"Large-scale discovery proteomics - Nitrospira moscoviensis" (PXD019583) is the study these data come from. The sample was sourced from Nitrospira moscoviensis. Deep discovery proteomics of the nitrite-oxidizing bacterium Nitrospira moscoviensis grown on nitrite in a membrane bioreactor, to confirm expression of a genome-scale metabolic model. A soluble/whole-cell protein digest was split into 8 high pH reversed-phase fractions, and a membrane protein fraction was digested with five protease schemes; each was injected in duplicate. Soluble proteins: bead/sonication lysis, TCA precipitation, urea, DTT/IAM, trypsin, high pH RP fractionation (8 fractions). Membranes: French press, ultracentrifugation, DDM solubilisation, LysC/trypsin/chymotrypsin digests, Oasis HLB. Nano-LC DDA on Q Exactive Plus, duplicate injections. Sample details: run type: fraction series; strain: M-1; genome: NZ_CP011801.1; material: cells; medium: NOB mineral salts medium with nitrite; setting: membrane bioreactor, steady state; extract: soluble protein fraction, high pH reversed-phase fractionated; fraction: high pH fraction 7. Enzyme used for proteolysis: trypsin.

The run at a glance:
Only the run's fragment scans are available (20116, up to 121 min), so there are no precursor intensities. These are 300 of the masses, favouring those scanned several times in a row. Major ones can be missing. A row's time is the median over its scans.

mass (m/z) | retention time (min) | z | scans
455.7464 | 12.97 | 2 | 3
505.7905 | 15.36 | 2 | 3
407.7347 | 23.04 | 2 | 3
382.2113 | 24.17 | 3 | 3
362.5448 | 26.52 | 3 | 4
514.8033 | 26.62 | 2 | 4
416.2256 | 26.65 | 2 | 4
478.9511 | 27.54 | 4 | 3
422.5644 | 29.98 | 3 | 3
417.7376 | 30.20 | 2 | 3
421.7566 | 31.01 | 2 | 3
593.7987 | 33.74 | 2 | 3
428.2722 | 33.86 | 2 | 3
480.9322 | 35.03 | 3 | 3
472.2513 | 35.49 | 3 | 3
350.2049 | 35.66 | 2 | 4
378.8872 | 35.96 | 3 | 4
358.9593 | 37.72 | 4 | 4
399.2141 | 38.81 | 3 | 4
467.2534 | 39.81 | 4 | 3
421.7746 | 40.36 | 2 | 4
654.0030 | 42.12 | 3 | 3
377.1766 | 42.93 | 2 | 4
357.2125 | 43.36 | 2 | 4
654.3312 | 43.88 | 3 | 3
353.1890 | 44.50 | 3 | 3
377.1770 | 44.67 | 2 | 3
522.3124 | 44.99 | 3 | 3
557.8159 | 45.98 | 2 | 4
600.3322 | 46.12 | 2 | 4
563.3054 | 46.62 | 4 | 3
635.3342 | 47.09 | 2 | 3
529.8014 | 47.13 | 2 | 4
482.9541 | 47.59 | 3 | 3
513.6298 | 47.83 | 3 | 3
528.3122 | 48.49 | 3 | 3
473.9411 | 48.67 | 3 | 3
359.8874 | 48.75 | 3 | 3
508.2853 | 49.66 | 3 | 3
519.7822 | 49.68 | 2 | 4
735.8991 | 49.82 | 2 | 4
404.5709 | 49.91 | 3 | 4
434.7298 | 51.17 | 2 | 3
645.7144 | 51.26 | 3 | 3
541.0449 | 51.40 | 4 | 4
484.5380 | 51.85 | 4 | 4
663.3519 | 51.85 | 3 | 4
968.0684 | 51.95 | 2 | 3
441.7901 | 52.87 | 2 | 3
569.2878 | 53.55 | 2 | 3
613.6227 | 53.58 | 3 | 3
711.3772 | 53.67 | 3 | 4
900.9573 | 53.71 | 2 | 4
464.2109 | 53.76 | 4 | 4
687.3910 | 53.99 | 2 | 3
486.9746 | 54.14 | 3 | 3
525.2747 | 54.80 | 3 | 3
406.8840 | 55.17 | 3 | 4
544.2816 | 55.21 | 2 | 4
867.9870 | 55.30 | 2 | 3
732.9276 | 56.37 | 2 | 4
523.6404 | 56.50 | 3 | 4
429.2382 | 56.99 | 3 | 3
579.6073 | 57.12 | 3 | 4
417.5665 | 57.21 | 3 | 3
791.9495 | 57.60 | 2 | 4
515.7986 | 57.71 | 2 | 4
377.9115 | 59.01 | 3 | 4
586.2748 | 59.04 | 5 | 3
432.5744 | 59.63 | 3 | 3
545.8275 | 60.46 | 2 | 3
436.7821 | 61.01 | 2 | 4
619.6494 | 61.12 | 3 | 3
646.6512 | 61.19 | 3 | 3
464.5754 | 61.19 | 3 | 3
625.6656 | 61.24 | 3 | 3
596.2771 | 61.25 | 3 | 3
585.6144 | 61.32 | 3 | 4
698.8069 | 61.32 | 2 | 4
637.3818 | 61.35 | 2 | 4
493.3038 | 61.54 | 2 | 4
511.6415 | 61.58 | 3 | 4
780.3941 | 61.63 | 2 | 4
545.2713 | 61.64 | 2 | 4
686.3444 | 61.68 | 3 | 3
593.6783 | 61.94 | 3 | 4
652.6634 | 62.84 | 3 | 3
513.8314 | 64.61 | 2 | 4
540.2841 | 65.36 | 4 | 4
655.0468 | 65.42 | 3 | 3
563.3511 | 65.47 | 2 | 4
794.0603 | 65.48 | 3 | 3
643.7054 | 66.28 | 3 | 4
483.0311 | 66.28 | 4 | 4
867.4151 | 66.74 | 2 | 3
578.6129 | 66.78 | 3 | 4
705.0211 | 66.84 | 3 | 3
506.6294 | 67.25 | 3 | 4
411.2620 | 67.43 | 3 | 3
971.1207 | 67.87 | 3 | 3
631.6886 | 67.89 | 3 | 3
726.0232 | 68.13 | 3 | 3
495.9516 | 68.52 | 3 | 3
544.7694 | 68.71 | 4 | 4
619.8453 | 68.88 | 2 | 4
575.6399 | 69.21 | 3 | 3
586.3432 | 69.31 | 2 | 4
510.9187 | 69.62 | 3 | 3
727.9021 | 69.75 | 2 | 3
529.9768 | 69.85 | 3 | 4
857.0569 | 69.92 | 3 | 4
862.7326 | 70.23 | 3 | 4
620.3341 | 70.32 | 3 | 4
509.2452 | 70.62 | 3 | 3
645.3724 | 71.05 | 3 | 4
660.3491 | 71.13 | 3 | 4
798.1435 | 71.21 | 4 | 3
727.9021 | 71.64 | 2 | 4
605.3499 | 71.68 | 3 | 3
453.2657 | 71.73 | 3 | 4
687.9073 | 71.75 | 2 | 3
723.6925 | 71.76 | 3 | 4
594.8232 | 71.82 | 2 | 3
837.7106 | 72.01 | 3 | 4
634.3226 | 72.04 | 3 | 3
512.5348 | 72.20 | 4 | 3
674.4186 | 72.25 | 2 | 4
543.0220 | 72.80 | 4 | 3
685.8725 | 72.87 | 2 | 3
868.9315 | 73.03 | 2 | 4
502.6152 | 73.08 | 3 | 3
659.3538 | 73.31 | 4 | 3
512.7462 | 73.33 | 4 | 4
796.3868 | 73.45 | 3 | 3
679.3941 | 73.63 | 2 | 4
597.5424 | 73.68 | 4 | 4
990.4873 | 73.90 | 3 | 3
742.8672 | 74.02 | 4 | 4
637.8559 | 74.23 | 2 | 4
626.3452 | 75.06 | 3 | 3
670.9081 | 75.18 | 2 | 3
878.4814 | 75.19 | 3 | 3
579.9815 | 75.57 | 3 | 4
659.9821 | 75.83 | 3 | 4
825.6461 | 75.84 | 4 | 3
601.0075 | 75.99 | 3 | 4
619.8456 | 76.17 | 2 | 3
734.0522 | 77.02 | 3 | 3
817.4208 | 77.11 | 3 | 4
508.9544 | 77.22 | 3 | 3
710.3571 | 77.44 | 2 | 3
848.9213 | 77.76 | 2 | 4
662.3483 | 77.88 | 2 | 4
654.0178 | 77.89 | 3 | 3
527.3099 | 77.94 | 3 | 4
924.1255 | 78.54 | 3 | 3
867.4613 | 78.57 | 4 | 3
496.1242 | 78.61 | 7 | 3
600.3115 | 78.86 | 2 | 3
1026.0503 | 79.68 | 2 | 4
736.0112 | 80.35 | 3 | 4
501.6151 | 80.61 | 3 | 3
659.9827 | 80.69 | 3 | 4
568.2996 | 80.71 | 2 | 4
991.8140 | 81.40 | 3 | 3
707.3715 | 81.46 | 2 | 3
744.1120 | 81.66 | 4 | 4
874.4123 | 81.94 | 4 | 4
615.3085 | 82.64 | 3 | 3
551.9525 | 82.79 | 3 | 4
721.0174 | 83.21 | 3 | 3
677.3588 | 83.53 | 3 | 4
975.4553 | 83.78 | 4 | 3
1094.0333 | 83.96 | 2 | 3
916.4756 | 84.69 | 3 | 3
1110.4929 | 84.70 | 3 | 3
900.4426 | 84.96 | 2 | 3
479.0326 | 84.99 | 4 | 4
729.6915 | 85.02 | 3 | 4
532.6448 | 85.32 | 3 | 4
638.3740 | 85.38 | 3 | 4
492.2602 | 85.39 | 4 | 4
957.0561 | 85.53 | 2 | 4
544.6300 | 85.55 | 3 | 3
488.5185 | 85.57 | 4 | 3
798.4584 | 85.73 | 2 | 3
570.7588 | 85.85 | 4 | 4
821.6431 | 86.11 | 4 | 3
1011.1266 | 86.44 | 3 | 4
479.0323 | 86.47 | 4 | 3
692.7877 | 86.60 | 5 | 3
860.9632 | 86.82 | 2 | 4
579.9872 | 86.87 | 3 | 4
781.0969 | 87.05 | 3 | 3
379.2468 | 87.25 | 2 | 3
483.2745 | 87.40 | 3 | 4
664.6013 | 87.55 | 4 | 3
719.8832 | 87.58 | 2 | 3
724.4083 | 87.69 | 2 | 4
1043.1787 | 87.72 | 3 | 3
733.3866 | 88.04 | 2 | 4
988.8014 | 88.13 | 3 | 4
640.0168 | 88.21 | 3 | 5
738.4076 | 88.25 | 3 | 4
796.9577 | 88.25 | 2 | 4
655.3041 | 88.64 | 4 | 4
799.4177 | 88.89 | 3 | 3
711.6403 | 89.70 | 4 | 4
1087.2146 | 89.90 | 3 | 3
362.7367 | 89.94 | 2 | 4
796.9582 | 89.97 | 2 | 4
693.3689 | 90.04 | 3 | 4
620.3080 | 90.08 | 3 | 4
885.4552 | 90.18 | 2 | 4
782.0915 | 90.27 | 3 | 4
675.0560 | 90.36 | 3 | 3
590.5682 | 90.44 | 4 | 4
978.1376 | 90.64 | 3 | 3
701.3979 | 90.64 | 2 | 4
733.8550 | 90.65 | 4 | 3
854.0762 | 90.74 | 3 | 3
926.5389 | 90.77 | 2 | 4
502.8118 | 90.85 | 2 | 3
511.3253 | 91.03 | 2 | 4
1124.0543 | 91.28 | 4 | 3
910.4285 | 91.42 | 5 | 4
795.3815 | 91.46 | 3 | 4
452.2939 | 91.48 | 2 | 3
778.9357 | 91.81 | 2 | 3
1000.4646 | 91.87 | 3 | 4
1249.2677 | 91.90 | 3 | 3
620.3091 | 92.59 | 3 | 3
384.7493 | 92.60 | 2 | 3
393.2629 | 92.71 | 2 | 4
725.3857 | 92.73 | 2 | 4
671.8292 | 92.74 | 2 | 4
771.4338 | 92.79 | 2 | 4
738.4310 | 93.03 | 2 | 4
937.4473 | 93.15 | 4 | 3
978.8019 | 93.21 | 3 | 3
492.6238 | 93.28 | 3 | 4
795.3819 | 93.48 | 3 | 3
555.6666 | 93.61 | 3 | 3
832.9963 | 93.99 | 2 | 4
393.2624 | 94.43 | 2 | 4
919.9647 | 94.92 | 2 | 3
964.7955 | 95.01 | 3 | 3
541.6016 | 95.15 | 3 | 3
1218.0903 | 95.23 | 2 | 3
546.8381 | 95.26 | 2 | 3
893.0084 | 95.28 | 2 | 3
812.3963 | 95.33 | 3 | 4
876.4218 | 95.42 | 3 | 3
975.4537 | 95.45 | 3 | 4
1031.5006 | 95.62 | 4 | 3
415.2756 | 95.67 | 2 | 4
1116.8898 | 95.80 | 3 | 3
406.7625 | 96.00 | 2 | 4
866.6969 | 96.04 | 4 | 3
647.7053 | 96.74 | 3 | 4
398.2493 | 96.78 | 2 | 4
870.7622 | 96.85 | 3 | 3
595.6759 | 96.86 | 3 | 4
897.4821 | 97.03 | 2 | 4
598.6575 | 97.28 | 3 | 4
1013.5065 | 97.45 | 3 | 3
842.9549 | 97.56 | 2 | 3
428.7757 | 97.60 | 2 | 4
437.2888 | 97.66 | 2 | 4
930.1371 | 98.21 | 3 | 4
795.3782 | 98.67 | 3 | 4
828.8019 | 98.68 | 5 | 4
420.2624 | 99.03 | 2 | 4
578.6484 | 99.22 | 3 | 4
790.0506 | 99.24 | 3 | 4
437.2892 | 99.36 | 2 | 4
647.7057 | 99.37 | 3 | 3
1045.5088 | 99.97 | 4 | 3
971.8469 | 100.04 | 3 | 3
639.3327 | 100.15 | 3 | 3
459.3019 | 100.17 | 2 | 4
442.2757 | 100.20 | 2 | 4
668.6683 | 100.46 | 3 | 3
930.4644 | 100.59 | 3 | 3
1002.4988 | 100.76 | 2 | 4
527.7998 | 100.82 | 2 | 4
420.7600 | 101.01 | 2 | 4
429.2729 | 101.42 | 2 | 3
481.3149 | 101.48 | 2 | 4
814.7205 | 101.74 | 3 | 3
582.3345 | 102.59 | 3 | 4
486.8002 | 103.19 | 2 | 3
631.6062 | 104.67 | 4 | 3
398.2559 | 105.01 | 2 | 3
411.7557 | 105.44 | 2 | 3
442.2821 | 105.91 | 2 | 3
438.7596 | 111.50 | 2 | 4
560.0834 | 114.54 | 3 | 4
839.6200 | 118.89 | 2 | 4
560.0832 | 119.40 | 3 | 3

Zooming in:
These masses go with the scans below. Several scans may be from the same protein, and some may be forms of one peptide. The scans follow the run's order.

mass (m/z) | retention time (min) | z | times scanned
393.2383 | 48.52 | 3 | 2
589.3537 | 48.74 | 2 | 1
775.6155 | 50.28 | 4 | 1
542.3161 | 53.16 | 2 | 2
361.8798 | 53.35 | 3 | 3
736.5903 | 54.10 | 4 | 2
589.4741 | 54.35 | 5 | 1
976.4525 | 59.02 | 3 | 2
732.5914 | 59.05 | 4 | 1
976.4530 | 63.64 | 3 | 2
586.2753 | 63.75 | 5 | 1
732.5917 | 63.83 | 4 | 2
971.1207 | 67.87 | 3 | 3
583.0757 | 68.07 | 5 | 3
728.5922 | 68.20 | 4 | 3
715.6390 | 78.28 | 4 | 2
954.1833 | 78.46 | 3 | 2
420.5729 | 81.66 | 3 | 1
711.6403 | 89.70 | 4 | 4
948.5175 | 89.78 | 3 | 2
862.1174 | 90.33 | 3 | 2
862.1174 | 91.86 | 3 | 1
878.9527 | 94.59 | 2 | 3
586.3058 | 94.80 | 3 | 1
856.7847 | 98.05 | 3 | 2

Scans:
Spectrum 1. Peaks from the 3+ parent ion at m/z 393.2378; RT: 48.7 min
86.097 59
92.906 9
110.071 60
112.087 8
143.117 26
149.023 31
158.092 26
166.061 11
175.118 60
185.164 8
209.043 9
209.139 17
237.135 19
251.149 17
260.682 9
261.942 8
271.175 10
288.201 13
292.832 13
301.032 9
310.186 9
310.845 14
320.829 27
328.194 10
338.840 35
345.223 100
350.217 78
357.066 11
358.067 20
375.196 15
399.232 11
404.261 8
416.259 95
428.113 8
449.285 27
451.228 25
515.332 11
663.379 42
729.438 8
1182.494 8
Likeliest peptide: VLHVVDVAGLR, very high
Marked peaks:
mz,ion
86.097,L/I immonium
110.071,H immonium
112.087,R-NH3 immonium
158.092,y1-NH3
175.118,y1
185.164,a2
209.139,internal-HV-CO
237.135,internal-HV
251.149,internal-LH
271.175,y2-NH3
288.201,y2
328.194,y3-NH3
345.223,y3
350.217,b3
399.232,y4-NH3
416.259,y4
449.285,b4
451.228,internal-HVVD
515.332,y5
663.379,b6

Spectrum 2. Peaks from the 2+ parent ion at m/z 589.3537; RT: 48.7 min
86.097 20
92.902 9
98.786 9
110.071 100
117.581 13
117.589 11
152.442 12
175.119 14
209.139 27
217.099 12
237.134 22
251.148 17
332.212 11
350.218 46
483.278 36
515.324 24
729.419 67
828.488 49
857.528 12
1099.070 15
The same neutral mass as scan 1, at another charge and at about the same time. Recurring here: that scan's b3, y1 and y5.
Likeliest peptide: VLHVVDVAGLR, very high
Marked peaks:
mz,ion
86.097,L/I immonium
110.071,H immonium
175.119,y1
209.139,internal-HV-CO
237.134,internal-HV
251.148,internal-LH
332.212,b3-H2O
350.218,b3
483.278,y9++
515.324,y5
729.419,y7
828.488,y8

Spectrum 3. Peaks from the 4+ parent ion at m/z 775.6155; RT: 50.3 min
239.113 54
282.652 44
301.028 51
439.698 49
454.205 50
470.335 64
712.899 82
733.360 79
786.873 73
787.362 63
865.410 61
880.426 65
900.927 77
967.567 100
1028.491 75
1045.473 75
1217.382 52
Likeliest peptide: THTNPLSFM(ox)PSAAGVGSAAAFGHSAEHM(ox)KR, low
Marked peaks:
mz,ion
239.113,b2
454.205,b4
733.360,b7-H2O
786.873,y15++
880.426,b8-H2O
1045.473,b9

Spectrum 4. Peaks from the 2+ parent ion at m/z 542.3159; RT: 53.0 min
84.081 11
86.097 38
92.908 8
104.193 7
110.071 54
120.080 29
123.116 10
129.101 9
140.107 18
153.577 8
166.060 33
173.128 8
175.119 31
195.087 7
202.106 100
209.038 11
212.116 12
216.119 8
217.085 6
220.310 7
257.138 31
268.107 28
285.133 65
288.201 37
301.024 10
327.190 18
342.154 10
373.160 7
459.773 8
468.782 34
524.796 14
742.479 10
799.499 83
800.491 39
Likeliest peptide: FHGLLVELR, very high
Marked peaks:
mz,ion
86.097,L/I immonium
110.071,H immonium
120.080,F immonium
175.119,y1
195.087,internal-HG
257.138,a2
285.133,b2
288.201,y2
342.154,b3
459.773,y8-H2O++
468.782,y8++
742.479,y6
799.499,y7

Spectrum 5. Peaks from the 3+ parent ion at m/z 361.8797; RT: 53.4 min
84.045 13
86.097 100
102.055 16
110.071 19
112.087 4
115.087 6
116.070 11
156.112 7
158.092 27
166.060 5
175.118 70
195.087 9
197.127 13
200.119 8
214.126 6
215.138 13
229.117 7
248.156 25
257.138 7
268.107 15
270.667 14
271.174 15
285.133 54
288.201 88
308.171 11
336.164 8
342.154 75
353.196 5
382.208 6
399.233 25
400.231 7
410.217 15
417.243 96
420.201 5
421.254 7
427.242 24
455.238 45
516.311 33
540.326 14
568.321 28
Same neutral mass as scan 4, in a different charge state and at about the same time. Shared peaks include that scan's b2, b3, y1 and y2.
Likeliest peptide: FHGLLVELR, very high
Marked peaks:
mz,ion
84.045,E-H2O immonium
86.097,L/I immonium
102.055,E immonium
110.071,H immonium
112.087,R-NH3 immonium
158.092,y1-NH3
175.118,y1
195.087,internal-HG
200.119,y3-H2O++
229.117,internal-VE
257.138,a2
271.174,y2-NH3
285.133,b2
288.201,y2
308.171,internal-HGL
342.154,b3
399.233,y3-H2O
417.243,y3
421.254,internal-HGLL
427.242,a4
455.238,b4
516.311,y4
540.326,a5
568.321,b5

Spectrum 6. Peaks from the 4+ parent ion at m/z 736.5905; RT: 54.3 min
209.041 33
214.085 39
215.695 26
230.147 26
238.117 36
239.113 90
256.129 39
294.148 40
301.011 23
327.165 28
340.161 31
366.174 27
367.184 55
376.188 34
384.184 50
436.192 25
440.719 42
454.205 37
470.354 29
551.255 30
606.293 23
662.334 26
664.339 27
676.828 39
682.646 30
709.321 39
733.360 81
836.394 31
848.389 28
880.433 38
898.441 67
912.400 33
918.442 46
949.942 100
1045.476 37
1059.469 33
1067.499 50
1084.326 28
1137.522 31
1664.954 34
Likeliest peptide: THTNPLSFM(ox)PSAAGVGSAAAFGHSAEHM(ox)K, high
Marked peaks:
mz,ion
238.117,internal-PSA-H2O
239.113,b2
256.129,internal-PSA
294.148,y2
327.165,internal-PSAA
340.161,b3
367.184,b7-H2O++
376.188,b7++
384.184,internal-PSAAG
436.192,b4-H2O
440.719,b8-H2O++
454.205,b4
551.255,b5
664.339,b6
682.646,y21+++
733.360,b7-H2O
836.394,b17++
880.433,b8-H2O
898.441,b8
912.400,y8
949.942,y20++
1045.476,b9
1059.469,y9

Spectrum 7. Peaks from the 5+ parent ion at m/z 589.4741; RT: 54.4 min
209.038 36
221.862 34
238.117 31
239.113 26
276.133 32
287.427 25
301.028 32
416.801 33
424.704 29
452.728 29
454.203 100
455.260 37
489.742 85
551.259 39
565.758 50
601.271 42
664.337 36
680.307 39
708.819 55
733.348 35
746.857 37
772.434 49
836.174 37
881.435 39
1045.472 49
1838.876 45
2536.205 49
The same neutral mass as scan 6, at another charge and at about the same time. The peaks in common include that scan's b2, b4, b5, b6 and b9.
Likeliest peptide: THTNPLSFM(ox)PSAAGVGSAAAFGHSAEHM(ox)K, high
Marked peaks:
mz,ion
239.113,b2
276.133,b5++
454.203,b4
551.259,b5
565.758,y10++
601.271,y11++
664.337,b6
680.307,y13++
708.819,y14++
733.348,b7-H2O
1045.472,b9

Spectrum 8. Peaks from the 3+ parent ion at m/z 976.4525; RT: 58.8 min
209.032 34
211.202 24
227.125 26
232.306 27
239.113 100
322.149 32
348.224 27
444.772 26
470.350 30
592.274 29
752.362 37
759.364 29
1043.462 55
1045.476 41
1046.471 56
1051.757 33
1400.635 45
Relative to scan 6, this peptide measures about 16.00 Da lighter. Shared peaks include scan 6's b2 and b9. Shifted by that mass: that scan's y9 to 1043.462.
Likeliest peptide: THTNPLSFM(ox)PSAAGVGSAAAFGHSAEHMK, low
Marked peaks:
mz,ion
239.113,b2
322.149,b3-H2O
1043.462,y9
1045.476,b9
1400.635,y14

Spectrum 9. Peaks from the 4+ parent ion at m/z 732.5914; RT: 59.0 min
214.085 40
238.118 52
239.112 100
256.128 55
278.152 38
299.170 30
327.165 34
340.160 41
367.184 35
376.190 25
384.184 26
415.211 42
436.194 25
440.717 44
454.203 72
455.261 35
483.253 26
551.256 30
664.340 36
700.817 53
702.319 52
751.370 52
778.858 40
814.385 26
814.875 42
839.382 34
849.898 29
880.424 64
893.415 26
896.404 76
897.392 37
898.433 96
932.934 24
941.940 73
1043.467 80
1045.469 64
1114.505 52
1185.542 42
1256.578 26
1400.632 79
Against scan 6, the neutral mass is about 16.00 Da lighter. The peaks in common include that scan's b2, b3, b4, b5, b6, b7++, b8 and b9. Moved by the same mass, divided by the ion's charge: that scan's y2 to 278.152, y8 to 896.404, y9 to 1043.467, y20++ to 941.940.
Likeliest peptide: THTNPLSFM(ox)PSAAGVGSAAAFGHSAEHMK, very high
Marked peaks:
mz,ion
238.118,internal-PSA-H2O
239.112,b2
256.128,internal-PSA
278.152,y2
299.170,internal-AAGV
327.165,internal-PSAA
340.160,b3
367.184,b7-H2O++
376.190,b7++
384.184,internal-PSAAG
415.211,y3
436.194,b4-H2O
440.717,b8-H2O++
454.203,b4
483.253,internal-PSAAGV
551.256,b5
664.340,b6
700.817,y14++
702.319,y6
751.370,b7
778.858,y16++
814.385,y17++
839.382,y7
849.898,y18++
880.424,b8-H2O
893.415,y19++
896.404,y8
898.433,b8
932.934,y20-H2O++
941.940,y20++
1043.467,y9
1045.469,b9
1114.505,y10
1185.542,y11
1256.578,y12
1400.632,y14

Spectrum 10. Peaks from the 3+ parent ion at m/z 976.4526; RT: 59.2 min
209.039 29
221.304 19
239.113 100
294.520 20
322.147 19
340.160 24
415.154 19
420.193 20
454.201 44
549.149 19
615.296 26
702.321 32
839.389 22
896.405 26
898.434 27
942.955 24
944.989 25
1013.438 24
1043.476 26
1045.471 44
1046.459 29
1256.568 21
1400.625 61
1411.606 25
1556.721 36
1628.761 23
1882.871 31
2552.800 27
Same neutral mass as scan 9, at another charge and at about the same time. The peaks in common include that scan's b8, b9, y6, y7, y8, y9, y12 and y14.
Likeliest peptide: THTNPLSFM(ox)PSAAGVGSAAAFGHSAEHMK, high
Marked peaks:
mz,ion
239.113,b2
322.147,b3-H2O
340.160,b3
420.193,y7++
454.201,b4
615.296,y5
702.321,y6
839.389,y7
896.405,y8
898.434,b8
942.955,b20++
1043.476,y9
1045.471,b9
1256.568,y12
1400.625,y14
1411.606,b14-NH3
1556.721,y16
1882.871,y20

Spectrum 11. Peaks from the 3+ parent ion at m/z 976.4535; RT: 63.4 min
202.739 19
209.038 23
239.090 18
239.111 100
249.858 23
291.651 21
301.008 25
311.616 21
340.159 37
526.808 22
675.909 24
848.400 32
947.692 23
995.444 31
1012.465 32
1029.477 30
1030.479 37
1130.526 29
Against scan 6, the neutral mass is about 15.99 Da lighter. Recurring here: scan 6's b2 and b3. Moved by the same mass: that scan's b9 to 1029.477.
Likeliest peptide: THTNPLSFMPSAAGVGSAAAFGHSAEHM(ox)K, low
Marked peaks:
mz,ion
239.111,b2
340.159,b3
848.400,y8-CH4SO
1012.465,b9-NH3
1029.477,b9
1030.479,b9 13C
1130.526,y10

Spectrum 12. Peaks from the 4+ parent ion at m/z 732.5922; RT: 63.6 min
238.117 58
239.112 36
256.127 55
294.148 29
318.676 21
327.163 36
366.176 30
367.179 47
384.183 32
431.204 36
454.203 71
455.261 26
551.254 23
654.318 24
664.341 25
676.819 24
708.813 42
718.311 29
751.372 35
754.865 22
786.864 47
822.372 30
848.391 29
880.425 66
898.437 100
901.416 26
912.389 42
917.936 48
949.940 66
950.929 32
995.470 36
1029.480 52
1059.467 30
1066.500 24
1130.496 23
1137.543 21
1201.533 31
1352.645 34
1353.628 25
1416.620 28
The same precursor as scan 9, but 5 min later. A modification may sit on another residue here, which would move the fragments between the two sites. Shared peaks include scan 9's b2, b4, b5, b6, b7 and b8.
Likeliest peptide: THTNPLSFMPSAAGVGSAAAFGHSAEHM(ox)K, very high
Marked peaks:
mz,ion
238.117,internal-PSA-H2O
239.112,b2
256.127,internal-PSA
294.148,y2
327.163,internal-PSAA
367.179,b7-H2O++
384.183,internal-PSAAG
431.204,y3
454.203,b4
551.254,b5
654.318,y6-CH4SO
664.341,b6
676.819,y14-CH4SO++
708.813,y14++
718.311,y6
751.372,b7
754.865,y16-CH4SO++
786.864,y16++
822.372,y17++
848.391,y8-CH4SO
880.425,b8-H2O
898.437,b8
901.416,y19++
912.389,y8
917.936,y20-CH4SO++
949.940,y20++
995.470,y9-CH4SO
1029.480,b9
1059.467,y9
1066.500,y10-CH4SO
1130.496,y10
1137.543,y11-CH4SO
1201.533,y11
1416.620,y14

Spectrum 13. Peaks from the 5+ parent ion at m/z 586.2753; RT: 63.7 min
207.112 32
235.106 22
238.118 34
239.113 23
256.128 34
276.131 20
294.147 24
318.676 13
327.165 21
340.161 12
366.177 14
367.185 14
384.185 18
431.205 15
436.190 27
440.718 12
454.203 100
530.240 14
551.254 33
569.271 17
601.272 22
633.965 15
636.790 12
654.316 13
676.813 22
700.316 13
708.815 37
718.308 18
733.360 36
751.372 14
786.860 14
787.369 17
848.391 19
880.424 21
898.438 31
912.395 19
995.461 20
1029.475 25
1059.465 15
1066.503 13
Same neutral mass as scan 12, in a different charge state and at about the same time. Recurring here: scan 12's b8, b9, y2, y3, y8, y9, y14++ and y16++.
Likeliest peptide: THTNPLSFMPSAAGVGSAAAFGHSAEHM(ox)K, very high
Marked peaks:
mz,ion
207.112,internal-SF-CO
235.106,internal-SF
238.118,internal-PSA-H2O
239.113,b2
256.128,internal-PSA
276.131,b5++
294.147,y2
327.165,internal-PSAA
340.161,b3
367.185,b7-H2O++
384.185,internal-PSAAG
431.205,y3
436.190,b4-H2O
440.718,b8-H2O++
454.203,b4
530.240,y9++
551.254,b5
569.271,y11-CH4SO++
601.272,y11++
636.790,y12++
654.316,y6-CH4SO
676.813,y14-CH4SO++
708.815,y14++
733.360,b7-H2O
751.372,b7
786.860,y16++
880.424,b8-H2O
898.438,b8
912.395,y8
995.461,y9-CH4SO
1029.475,b9
1059.465,y9
1066.503,y10-CH4SO

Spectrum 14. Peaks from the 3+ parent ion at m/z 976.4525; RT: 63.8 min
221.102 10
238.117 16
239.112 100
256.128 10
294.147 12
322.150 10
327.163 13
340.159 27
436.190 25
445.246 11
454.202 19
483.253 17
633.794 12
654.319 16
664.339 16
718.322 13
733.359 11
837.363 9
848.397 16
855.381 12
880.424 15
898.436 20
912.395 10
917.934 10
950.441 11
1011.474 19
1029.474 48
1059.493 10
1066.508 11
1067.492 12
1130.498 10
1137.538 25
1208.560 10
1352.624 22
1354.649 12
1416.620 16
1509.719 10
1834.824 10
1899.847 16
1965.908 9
The same precursor as scan 10, but 5 min later. A modification may sit on another residue here, which would move the fragments between the two sites. Recurring here: scan 10's b2, b3, b4 and b8.
Likeliest peptide: THTNPLSFMPSAAGVGSAAAFGHSAEHM(ox)K, high
Marked peaks:
mz,ion
221.102,b2-H2O
238.117,internal-PSA-H2O
239.112,b2
256.128,internal-PSA
294.147,y2
322.150,b3-H2O
327.163,internal-PSAA
340.159,b3
436.190,b4-H2O
454.202,b4
483.253,internal-PSAAGV
633.794,b12-H2O++
654.319,y6-CH4SO
664.339,b6
718.322,y6
733.359,b7-H2O
837.363,y7-H2O
848.397,y8-CH4SO
880.424,b8-H2O
898.436,b8
912.395,y8
1011.474,b9-H2O
1029.474,b9
1130.498,y10
1137.538,y11-CH4SO
1352.624,y14-CH4SO
1416.620,y14
1965.908,y21-CH4SO

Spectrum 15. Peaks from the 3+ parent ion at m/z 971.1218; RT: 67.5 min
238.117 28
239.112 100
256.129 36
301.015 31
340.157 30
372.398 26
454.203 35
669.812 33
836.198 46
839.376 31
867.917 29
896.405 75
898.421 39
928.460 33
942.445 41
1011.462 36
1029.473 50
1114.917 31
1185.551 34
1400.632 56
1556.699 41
Against scan 14, the neutral mass is about 15.99 Da lighter. The peaks in common include that scan's b2, b3, b4, b8 and b9. Moved by the same mass: scan 14's y8 to 896.405, y14 to 1400.632.
Likeliest peptide: THTNPLSFMPSAAGVGSAAAFGHSAEHMK, high
Marked peaks:
mz,ion
238.117,internal-PSA-H2O
239.112,b2
256.129,internal-PSA
340.157,b3
454.203,b4
669.812,b13-NH3++
839.376,y7
896.405,y8
898.421,b8
1011.462,b9-H2O
1029.473,b9
1185.551,y11
1400.632,y14
1556.699,y16

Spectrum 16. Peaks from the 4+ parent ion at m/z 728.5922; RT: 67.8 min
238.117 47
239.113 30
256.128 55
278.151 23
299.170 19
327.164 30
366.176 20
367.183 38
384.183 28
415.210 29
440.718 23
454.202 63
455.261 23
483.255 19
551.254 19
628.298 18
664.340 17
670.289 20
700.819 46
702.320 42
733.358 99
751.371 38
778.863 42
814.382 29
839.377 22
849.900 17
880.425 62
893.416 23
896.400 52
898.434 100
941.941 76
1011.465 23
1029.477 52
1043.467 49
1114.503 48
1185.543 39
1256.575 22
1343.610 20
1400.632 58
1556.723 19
Same neutral mass as scan 15, at another charge and at about the same time. Shared peaks include that scan's b4, b8, b9, y7, y8, y11, y14 and y16.
Likeliest peptide: THTNPLSFMPSAAGVGSAAAFGHSAEHMK, very high
Marked peaks:
mz,ion
238.117,internal-PSA-H2O
239.113,b2
256.128,internal-PSA
278.151,y2
299.170,internal-AAGV
327.164,internal-PSAA
367.183,b7-H2O++
384.183,internal-PSAAG
415.210,y3
440.718,b8-H2O++
454.202,b4
483.255,internal-PSAAGV
551.254,b5
628.298,y20+++
664.340,b6
700.819,y14++
702.320,y6
733.358,b7-H2O
751.371,b7
778.863,y16++
814.382,y17++
839.377,y7
849.900,y18++
880.425,b8-H2O
893.416,y19++
896.400,y8
898.434,b8
941.941,y20++
1011.465,b9-H2O
1029.477,b9
1043.467,y9
1114.503,y10
1185.543,y11
1256.575,y12
1343.610,y13
1400.632,y14
1556.723,y16

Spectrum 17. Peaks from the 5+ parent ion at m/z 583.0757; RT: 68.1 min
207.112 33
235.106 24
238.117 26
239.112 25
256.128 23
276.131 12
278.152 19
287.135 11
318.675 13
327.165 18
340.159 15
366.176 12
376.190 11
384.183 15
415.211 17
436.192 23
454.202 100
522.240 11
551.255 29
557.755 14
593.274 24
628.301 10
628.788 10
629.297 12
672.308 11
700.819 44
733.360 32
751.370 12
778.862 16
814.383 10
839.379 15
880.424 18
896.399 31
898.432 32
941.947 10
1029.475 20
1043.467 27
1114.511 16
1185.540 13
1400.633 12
Same neutral mass as scan 15, in a different charge state. Shared peaks include scan 15's b3, b4, b8, b9, y7, y8, y11 and y14.
Likeliest peptide: THTNPLSFMPSAAGVGSAAAFGHSAEHMK, very high
Marked peaks:
mz,ion
207.112,internal-SF-CO
235.106,internal-SF
238.117,internal-PSA-H2O
239.112,b2
256.128,internal-PSA
276.131,b5++
278.152,y2
287.135,internal-SAAG
327.165,internal-PSAA
340.159,b3
376.190,b7++
384.183,internal-PSAAG
415.211,y3
436.192,b4-H2O
454.202,b4
522.240,y9++
551.255,b5
557.755,y10++
593.274,y11++
628.301,y20+++
628.788,y12++
672.308,y13++
700.819,y14++
733.360,b7-H2O
751.370,b7
778.862,y16++
814.383,y17++
839.379,y7
880.424,b8-H2O
896.399,y8
898.432,b8
941.947,y20++
1029.475,b9
1043.467,y9
1114.511,y10
1185.540,y11
1400.633,y14

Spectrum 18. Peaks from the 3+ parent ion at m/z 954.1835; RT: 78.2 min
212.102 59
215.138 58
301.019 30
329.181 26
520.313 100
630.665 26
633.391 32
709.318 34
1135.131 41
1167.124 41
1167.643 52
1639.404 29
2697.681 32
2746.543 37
Likeliest peptide: TINPTPGGPDREPLM(ox)VTVVHVLPYLK via the M+1 peak, low
Marked peaks:
mz,ion
212.102,internal-NP
215.138,b2
329.181,b3
520.313,y4
633.391,y5
1135.131,y21-CH4SO++
1167.124,y21++

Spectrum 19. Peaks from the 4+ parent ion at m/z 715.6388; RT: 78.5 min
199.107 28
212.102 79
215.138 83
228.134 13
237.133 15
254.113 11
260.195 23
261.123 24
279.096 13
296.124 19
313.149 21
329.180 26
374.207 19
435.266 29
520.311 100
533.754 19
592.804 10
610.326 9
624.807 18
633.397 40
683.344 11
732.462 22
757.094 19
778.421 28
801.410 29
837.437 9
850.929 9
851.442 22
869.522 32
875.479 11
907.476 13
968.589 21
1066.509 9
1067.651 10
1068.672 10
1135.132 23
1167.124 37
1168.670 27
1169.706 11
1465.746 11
Likeliest peptide: TINPTPGGPDREPLM(ox)VTVVHVLPYLK, high
Marked peaks:
mz,ion
199.107,internal-PT
212.102,internal-NP
215.138,b2
228.134,internal-IN
237.133,internal-VH
260.195,y2
261.123,internal-PY
313.149,internal-NPT
329.180,b3
374.207,internal-LPY
435.266,y7++
520.311,y4
633.397,y5
732.462,y6
778.421,y21+++
869.522,y7
968.589,y8
1067.651,y9
1135.132,y21-CH4SO++
1167.124,y21++

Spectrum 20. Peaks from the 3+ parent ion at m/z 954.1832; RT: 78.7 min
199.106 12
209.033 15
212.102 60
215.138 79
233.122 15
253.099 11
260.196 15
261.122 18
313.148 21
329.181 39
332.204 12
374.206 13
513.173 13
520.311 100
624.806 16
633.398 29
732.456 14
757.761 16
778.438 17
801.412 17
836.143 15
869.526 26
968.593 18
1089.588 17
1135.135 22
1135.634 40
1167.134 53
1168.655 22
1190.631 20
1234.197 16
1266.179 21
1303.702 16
Likeliest peptide: TINPTPGGPDREPLM(ox)VTVVHVLPYLK via the M+1 peak, high
Marked peaks:
mz,ion
199.106,internal-PT
212.102,internal-NP
215.138,b2
260.196,y2
261.122,internal-PY
313.148,internal-NPT
329.181,b3
374.206,internal-LPY
520.311,y4
633.398,y5
732.456,y6
869.526,y7
968.593,y8
1135.135,y21-CH4SO++
1135.634,y21-CH4SO++ 13C
1167.134,y21++
1266.179,y23++

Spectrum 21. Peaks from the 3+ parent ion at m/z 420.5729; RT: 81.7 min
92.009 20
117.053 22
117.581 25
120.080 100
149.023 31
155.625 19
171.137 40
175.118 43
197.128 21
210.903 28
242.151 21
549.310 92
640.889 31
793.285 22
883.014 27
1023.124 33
Likeliest peptide: QLVQELFNLR, high
Marked peaks:
mz,ion
120.080,F immonium
175.118,y1
242.151,b2
549.310,y4

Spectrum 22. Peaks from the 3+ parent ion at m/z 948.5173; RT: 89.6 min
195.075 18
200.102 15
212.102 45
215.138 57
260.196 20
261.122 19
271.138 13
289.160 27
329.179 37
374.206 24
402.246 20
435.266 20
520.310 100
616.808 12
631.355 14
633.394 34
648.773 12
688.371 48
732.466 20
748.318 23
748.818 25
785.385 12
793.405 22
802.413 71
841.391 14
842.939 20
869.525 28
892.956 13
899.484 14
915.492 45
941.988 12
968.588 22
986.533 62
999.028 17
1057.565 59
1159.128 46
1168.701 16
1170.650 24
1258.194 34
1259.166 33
Compared with scan 19, this peptide measures about 16.00 Da lighter. Recurring here: that scan's b3, y2, y4, y5, y6, y7, y7++ and y8. Shifted by that mass, divided by the ion's charge: that scan's y21++ to 1159.128.
Likeliest peptide: TINPTPGGPDREPLMVTVVHVLPYLK, high
Marked peaks:
mz,ion
212.102,internal-PGG
215.138,b2
260.196,y2
329.179,b3
374.206,internal-LPY
435.266,y7++
520.310,y4
633.394,y5
732.466,y6
869.525,y7
968.588,y8
1159.128,y21++
1168.701,y10
1258.194,y23++

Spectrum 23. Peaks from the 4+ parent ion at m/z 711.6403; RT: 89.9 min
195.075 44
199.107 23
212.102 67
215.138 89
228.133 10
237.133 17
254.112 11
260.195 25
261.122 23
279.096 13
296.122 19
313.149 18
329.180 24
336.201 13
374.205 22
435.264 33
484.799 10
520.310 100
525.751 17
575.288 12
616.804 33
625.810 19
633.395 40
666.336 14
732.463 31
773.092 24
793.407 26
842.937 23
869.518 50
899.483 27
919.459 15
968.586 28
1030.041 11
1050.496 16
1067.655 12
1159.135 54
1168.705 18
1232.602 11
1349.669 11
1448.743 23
Same neutral mass as scan 22, in a different charge state and at about the same time. Recurring here: scan 22's y4, y5, y6, y7, y7++, y8, y10 and y21++.
Likeliest peptide: TINPTPGGPDREPLMVTVVHVLPYLK, high
Marked peaks:
mz,ion
199.107,internal-PT
212.102,internal-NP
215.138,b2
228.133,internal-IN
237.133,internal-VH
260.195,y2
261.122,internal-PY
313.149,internal-NPT
329.180,b3
336.201,internal-VVH
374.205,internal-LPY
435.264,y7++
484.799,y8++
520.310,y4
633.395,y5
732.463,y6
773.092,y21+++
869.518,y7
968.586,y8
1067.655,y9
1159.135,y21++
1168.705,y10

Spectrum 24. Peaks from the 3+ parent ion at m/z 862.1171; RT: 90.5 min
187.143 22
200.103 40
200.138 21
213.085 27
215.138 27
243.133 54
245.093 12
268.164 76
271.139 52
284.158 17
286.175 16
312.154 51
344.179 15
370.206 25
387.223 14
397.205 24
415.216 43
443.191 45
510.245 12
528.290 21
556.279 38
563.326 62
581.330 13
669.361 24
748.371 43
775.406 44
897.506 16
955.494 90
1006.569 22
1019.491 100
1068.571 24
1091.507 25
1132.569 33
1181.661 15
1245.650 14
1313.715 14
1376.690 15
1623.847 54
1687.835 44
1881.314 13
Likeliest peptide: ATLEIAAQVPDVMIIPM(ox)PDYRPK, high
Marked peaks:
mz,ion
268.164,b3-H2O
271.139,internal-AAQ
286.175,b3
312.154,internal-VPD
344.179,internal-TLE
370.206,internal-AAQV
387.223,a4
397.205,b4-H2O
415.216,b4
443.191,internal-PDVM
510.245,y8++
528.290,b5
556.279,internal-PDVMI
563.326,y4
581.330,b6-H2O
669.361,internal-PDVMII
775.406,y6
897.506,b9
955.494,y8-CH4SO
1019.491,y8
1068.571,y9-CH4SO
1132.569,y9
1181.661,y10-CH4SO
1245.650,y10
1376.690,y11
1623.847,y14-CH4SO
1687.835,y14

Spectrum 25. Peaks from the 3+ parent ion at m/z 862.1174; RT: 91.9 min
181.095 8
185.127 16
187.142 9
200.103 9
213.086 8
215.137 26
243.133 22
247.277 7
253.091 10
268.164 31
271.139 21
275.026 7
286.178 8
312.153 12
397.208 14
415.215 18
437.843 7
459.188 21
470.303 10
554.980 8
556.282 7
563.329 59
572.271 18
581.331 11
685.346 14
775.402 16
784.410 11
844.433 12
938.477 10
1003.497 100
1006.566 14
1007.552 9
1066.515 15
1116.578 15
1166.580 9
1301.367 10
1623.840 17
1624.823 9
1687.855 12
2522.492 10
Same precursor as scan 24. A modification may sit on another residue here, which would move the fragments between the two sites. Shared peaks include scan 24's b3, b4, y4, y6 and y14.
Likeliest peptide: ATLEIAAQVPDVM(ox)IIPMPDYRPK, high
Marked peaks:
mz,ion
185.127,internal-IA
187.142,internal-TL-CO
200.103,internal-AQ
213.086,internal-PD
215.137,internal-TL
243.133,internal-LE
268.164,b3-H2O
271.139,internal-AAQ
286.178,b3
312.153,internal-VPD
397.208,b4-H2O
415.215,b4
459.188,internal-PDVM(ox)
563.329,y4
572.271,internal-PDVM(ox)I
581.331,b6-H2O
775.402,y6
844.433,y14++
1003.497,y8
1116.578,y9
1623.840,y14-CH4SO
1687.855,y14

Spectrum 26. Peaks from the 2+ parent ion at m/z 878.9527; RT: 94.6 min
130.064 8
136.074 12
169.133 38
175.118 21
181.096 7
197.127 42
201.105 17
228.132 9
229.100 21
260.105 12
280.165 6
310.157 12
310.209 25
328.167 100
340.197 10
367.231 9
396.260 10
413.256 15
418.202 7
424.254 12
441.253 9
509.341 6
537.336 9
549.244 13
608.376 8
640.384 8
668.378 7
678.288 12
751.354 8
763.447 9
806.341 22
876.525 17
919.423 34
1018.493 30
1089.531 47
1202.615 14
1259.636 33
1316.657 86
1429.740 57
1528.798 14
Likeliest peptide: MPVLGGLAVLQEMNER, very high
Marked peaks:
mz,ion
169.133,internal-PV-CO
175.118,y1
197.127,internal-PV
201.105,a2
228.132,internal-LGG
229.100,b2
310.157,b3-H2O
310.209,internal-PVL
328.167,b3
367.231,internal-PVLG
413.256,a4
418.202,y3
424.254,internal-PVLGG
441.253,b4
537.336,internal-PVLGGL
549.244,y4
640.384,a7
668.378,b7
678.288,y5
806.341,y6
919.423,y7
1018.493,y8
1089.531,y9
1202.615,y10
1259.636,y11
1316.657,y12
1429.740,y13
1528.798,y14

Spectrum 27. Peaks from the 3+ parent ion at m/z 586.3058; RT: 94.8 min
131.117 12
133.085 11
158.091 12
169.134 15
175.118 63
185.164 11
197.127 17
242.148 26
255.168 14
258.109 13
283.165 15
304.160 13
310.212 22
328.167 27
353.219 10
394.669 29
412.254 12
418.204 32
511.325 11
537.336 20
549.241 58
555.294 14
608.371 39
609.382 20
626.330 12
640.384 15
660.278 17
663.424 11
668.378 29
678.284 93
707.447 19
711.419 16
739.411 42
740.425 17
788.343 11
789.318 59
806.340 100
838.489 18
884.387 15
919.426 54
The same neutral mass as scan 26, at another charge and at about the same time. Shared peaks include scan 26's b3, b7, y1, y3, y4, y5, y6 and y7.
Likeliest peptide: MPVLGGLAVLQEMNER, very high
Marked peaks:
mz,ion
158.091,y1-NH3
169.134,internal-PV-CO
175.118,y1
197.127,internal-PV
242.148,internal-LQ
258.109,internal-QE
304.160,y2
310.212,internal-PVL
328.167,b3
394.669,y6-H2O++
412.254,internal-AVLQ
418.204,y3
537.336,internal-PVLGGL
549.241,y4
555.294,b6
640.384,a7
660.278,y5-H2O
668.378,b7
678.284,y5
711.419,a8
739.411,b8
789.318,y6-NH3
806.340,y6
838.489,b9
919.426,y7

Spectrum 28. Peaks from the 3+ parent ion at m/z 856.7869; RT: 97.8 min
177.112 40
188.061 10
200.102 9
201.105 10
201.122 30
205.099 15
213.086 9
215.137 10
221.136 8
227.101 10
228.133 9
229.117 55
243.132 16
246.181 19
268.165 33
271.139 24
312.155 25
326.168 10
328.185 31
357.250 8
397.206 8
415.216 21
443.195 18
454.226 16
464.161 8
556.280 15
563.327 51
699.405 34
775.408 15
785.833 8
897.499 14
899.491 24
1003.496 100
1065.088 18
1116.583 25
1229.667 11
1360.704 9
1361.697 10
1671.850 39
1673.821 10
Compared with scan 24, this peptide measures about 15.99 Da lighter. The peaks in common include scan 24's b4, b9, y4 and y6. Shifted by that mass: scan 24's y8 to 1003.496, y9 to 1116.583, y10 to 1229.667, y11 to 1360.704, y14 to 1671.850.
Likeliest peptide: ATLEIAAQVPDVMIIPMPDYRPK, high
Marked peaks:
mz,ion
268.165,b3-H2O
271.139,internal-AAQ
312.155,internal-VPD
397.206,b4-H2O
415.216,b4
443.195,internal-PDVM
556.280,internal-PDVMI
563.327,y4
775.408,y6
897.499,b9
1003.496,y8
1116.583,y9
1229.667,y10
1360.704,y11
1361.697,y11 13C
1671.850,y14

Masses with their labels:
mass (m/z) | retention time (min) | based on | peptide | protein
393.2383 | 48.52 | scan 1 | VLHVVDVAGLR | Putative Universal stress protein UspA (A0A0K2GH77)
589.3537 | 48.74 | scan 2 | VLHVVDVAGLR | Putative Universal stress protein UspA (A0A0K2GH77)
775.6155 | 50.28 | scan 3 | THTNPLSFM(ox)PSAAGVGSAAAFGHSAEHM(ox)KR (uncertain) | forD, if the peptide is right
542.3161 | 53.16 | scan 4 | FHGLLVELR | Response regulatory domain-containing protein (A0A0K2GHK2)
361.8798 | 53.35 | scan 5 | FHGLLVELR | Response regulatory domain-containing protein (A0A0K2GHK2)
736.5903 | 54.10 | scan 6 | THTNPLSFM(ox)PSAAGVGSAAAFGHSAEHM(ox)K | forD
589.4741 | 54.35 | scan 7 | THTNPLSFM(ox)PSAAGVGSAAAFGHSAEHM(ox)K | forD
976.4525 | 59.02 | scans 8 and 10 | THTNPLSFM(ox)PSAAGVGSAAAFGHSAEHMK | forD
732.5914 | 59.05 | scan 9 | THTNPLSFM(ox)PSAAGVGSAAAFGHSAEHMK | forD
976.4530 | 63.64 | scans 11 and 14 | THTNPLSFMPSAAGVGSAAAFGHSAEHM(ox)K | forD
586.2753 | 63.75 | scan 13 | THTNPLSFMPSAAGVGSAAAFGHSAEHM(ox)K | forD
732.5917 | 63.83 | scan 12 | THTNPLSFMPSAAGVGSAAAFGHSAEHM(ox)K | forD
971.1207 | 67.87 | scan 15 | THTNPLSFMPSAAGVGSAAAFGHSAEHMK | forD
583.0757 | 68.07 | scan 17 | THTNPLSFMPSAAGVGSAAAFGHSAEHMK | forD
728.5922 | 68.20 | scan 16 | THTNPLSFMPSAAGVGSAAAFGHSAEHMK | forD
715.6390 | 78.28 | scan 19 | TINPTPGGPDREPLM(ox)VTVVHVLPYLK | Putative Universal stress protein UspA (A0A0K2GH77)
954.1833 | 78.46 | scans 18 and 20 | TINPTPGGPDREPLM(ox)VTVVHVLPYLK via the M+1 peak | Putative Universal stress protein UspA (A0A0K2GH77)
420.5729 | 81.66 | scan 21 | QLVQELFNLR | rpmC
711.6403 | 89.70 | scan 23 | TINPTPGGPDREPLMVTVVHVLPYLK | Putative Universal stress protein UspA (A0A0K2GH77)
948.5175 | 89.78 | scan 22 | TINPTPGGPDREPLMVTVVHVLPYLK | Putative Universal stress protein UspA (A0A0K2GH77)
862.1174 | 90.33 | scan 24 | ATLEIAAQVPDVMIIPM(ox)PDYRPK | forD
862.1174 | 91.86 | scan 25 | ATLEIAAQVPDVM(ox)IIPMPDYRPK | forD
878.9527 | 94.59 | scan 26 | MPVLGGLAVLQEMNER | Response regulatory domain-containing protein (A0A0K2GHK2)
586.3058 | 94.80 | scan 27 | MPVLGGLAVLQEMNER | Response regulatory domain-containing protein (A0A0K2GHK2)
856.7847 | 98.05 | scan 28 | ATLEIAAQVPDVMIIPMPDYRPK | forD

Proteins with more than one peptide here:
- Scans 1, 2, 19, 20, 22 and 23: 2 peptides of Putative Universal stress protein UspA (NITMOv2_3819, A0A0K2GH77). These scans cover residues 33-43 and 175-200 of its 285 residues. Scan 18 may belong here too.
- Scans 4, 5, 26 and 27: 2 peptides of Response regulatory domain-containing protein (NITMOv2_4041, A0A0K2GHK2). These scans cover residues 106-130 of its 183 residues.
- Scans 6, 7, 9, 10, 12, 13, 14, 15, 16, 17, 24, 25 and 28: 2 peptides of 2-oxoglutarate:ferredoxin oxidoreductase delta subunit (forD, A0A0K2G932). These scans cover residues 88-110 and 225-253 of its 256 residues. Scans 3, 8 and 11 may belong here too.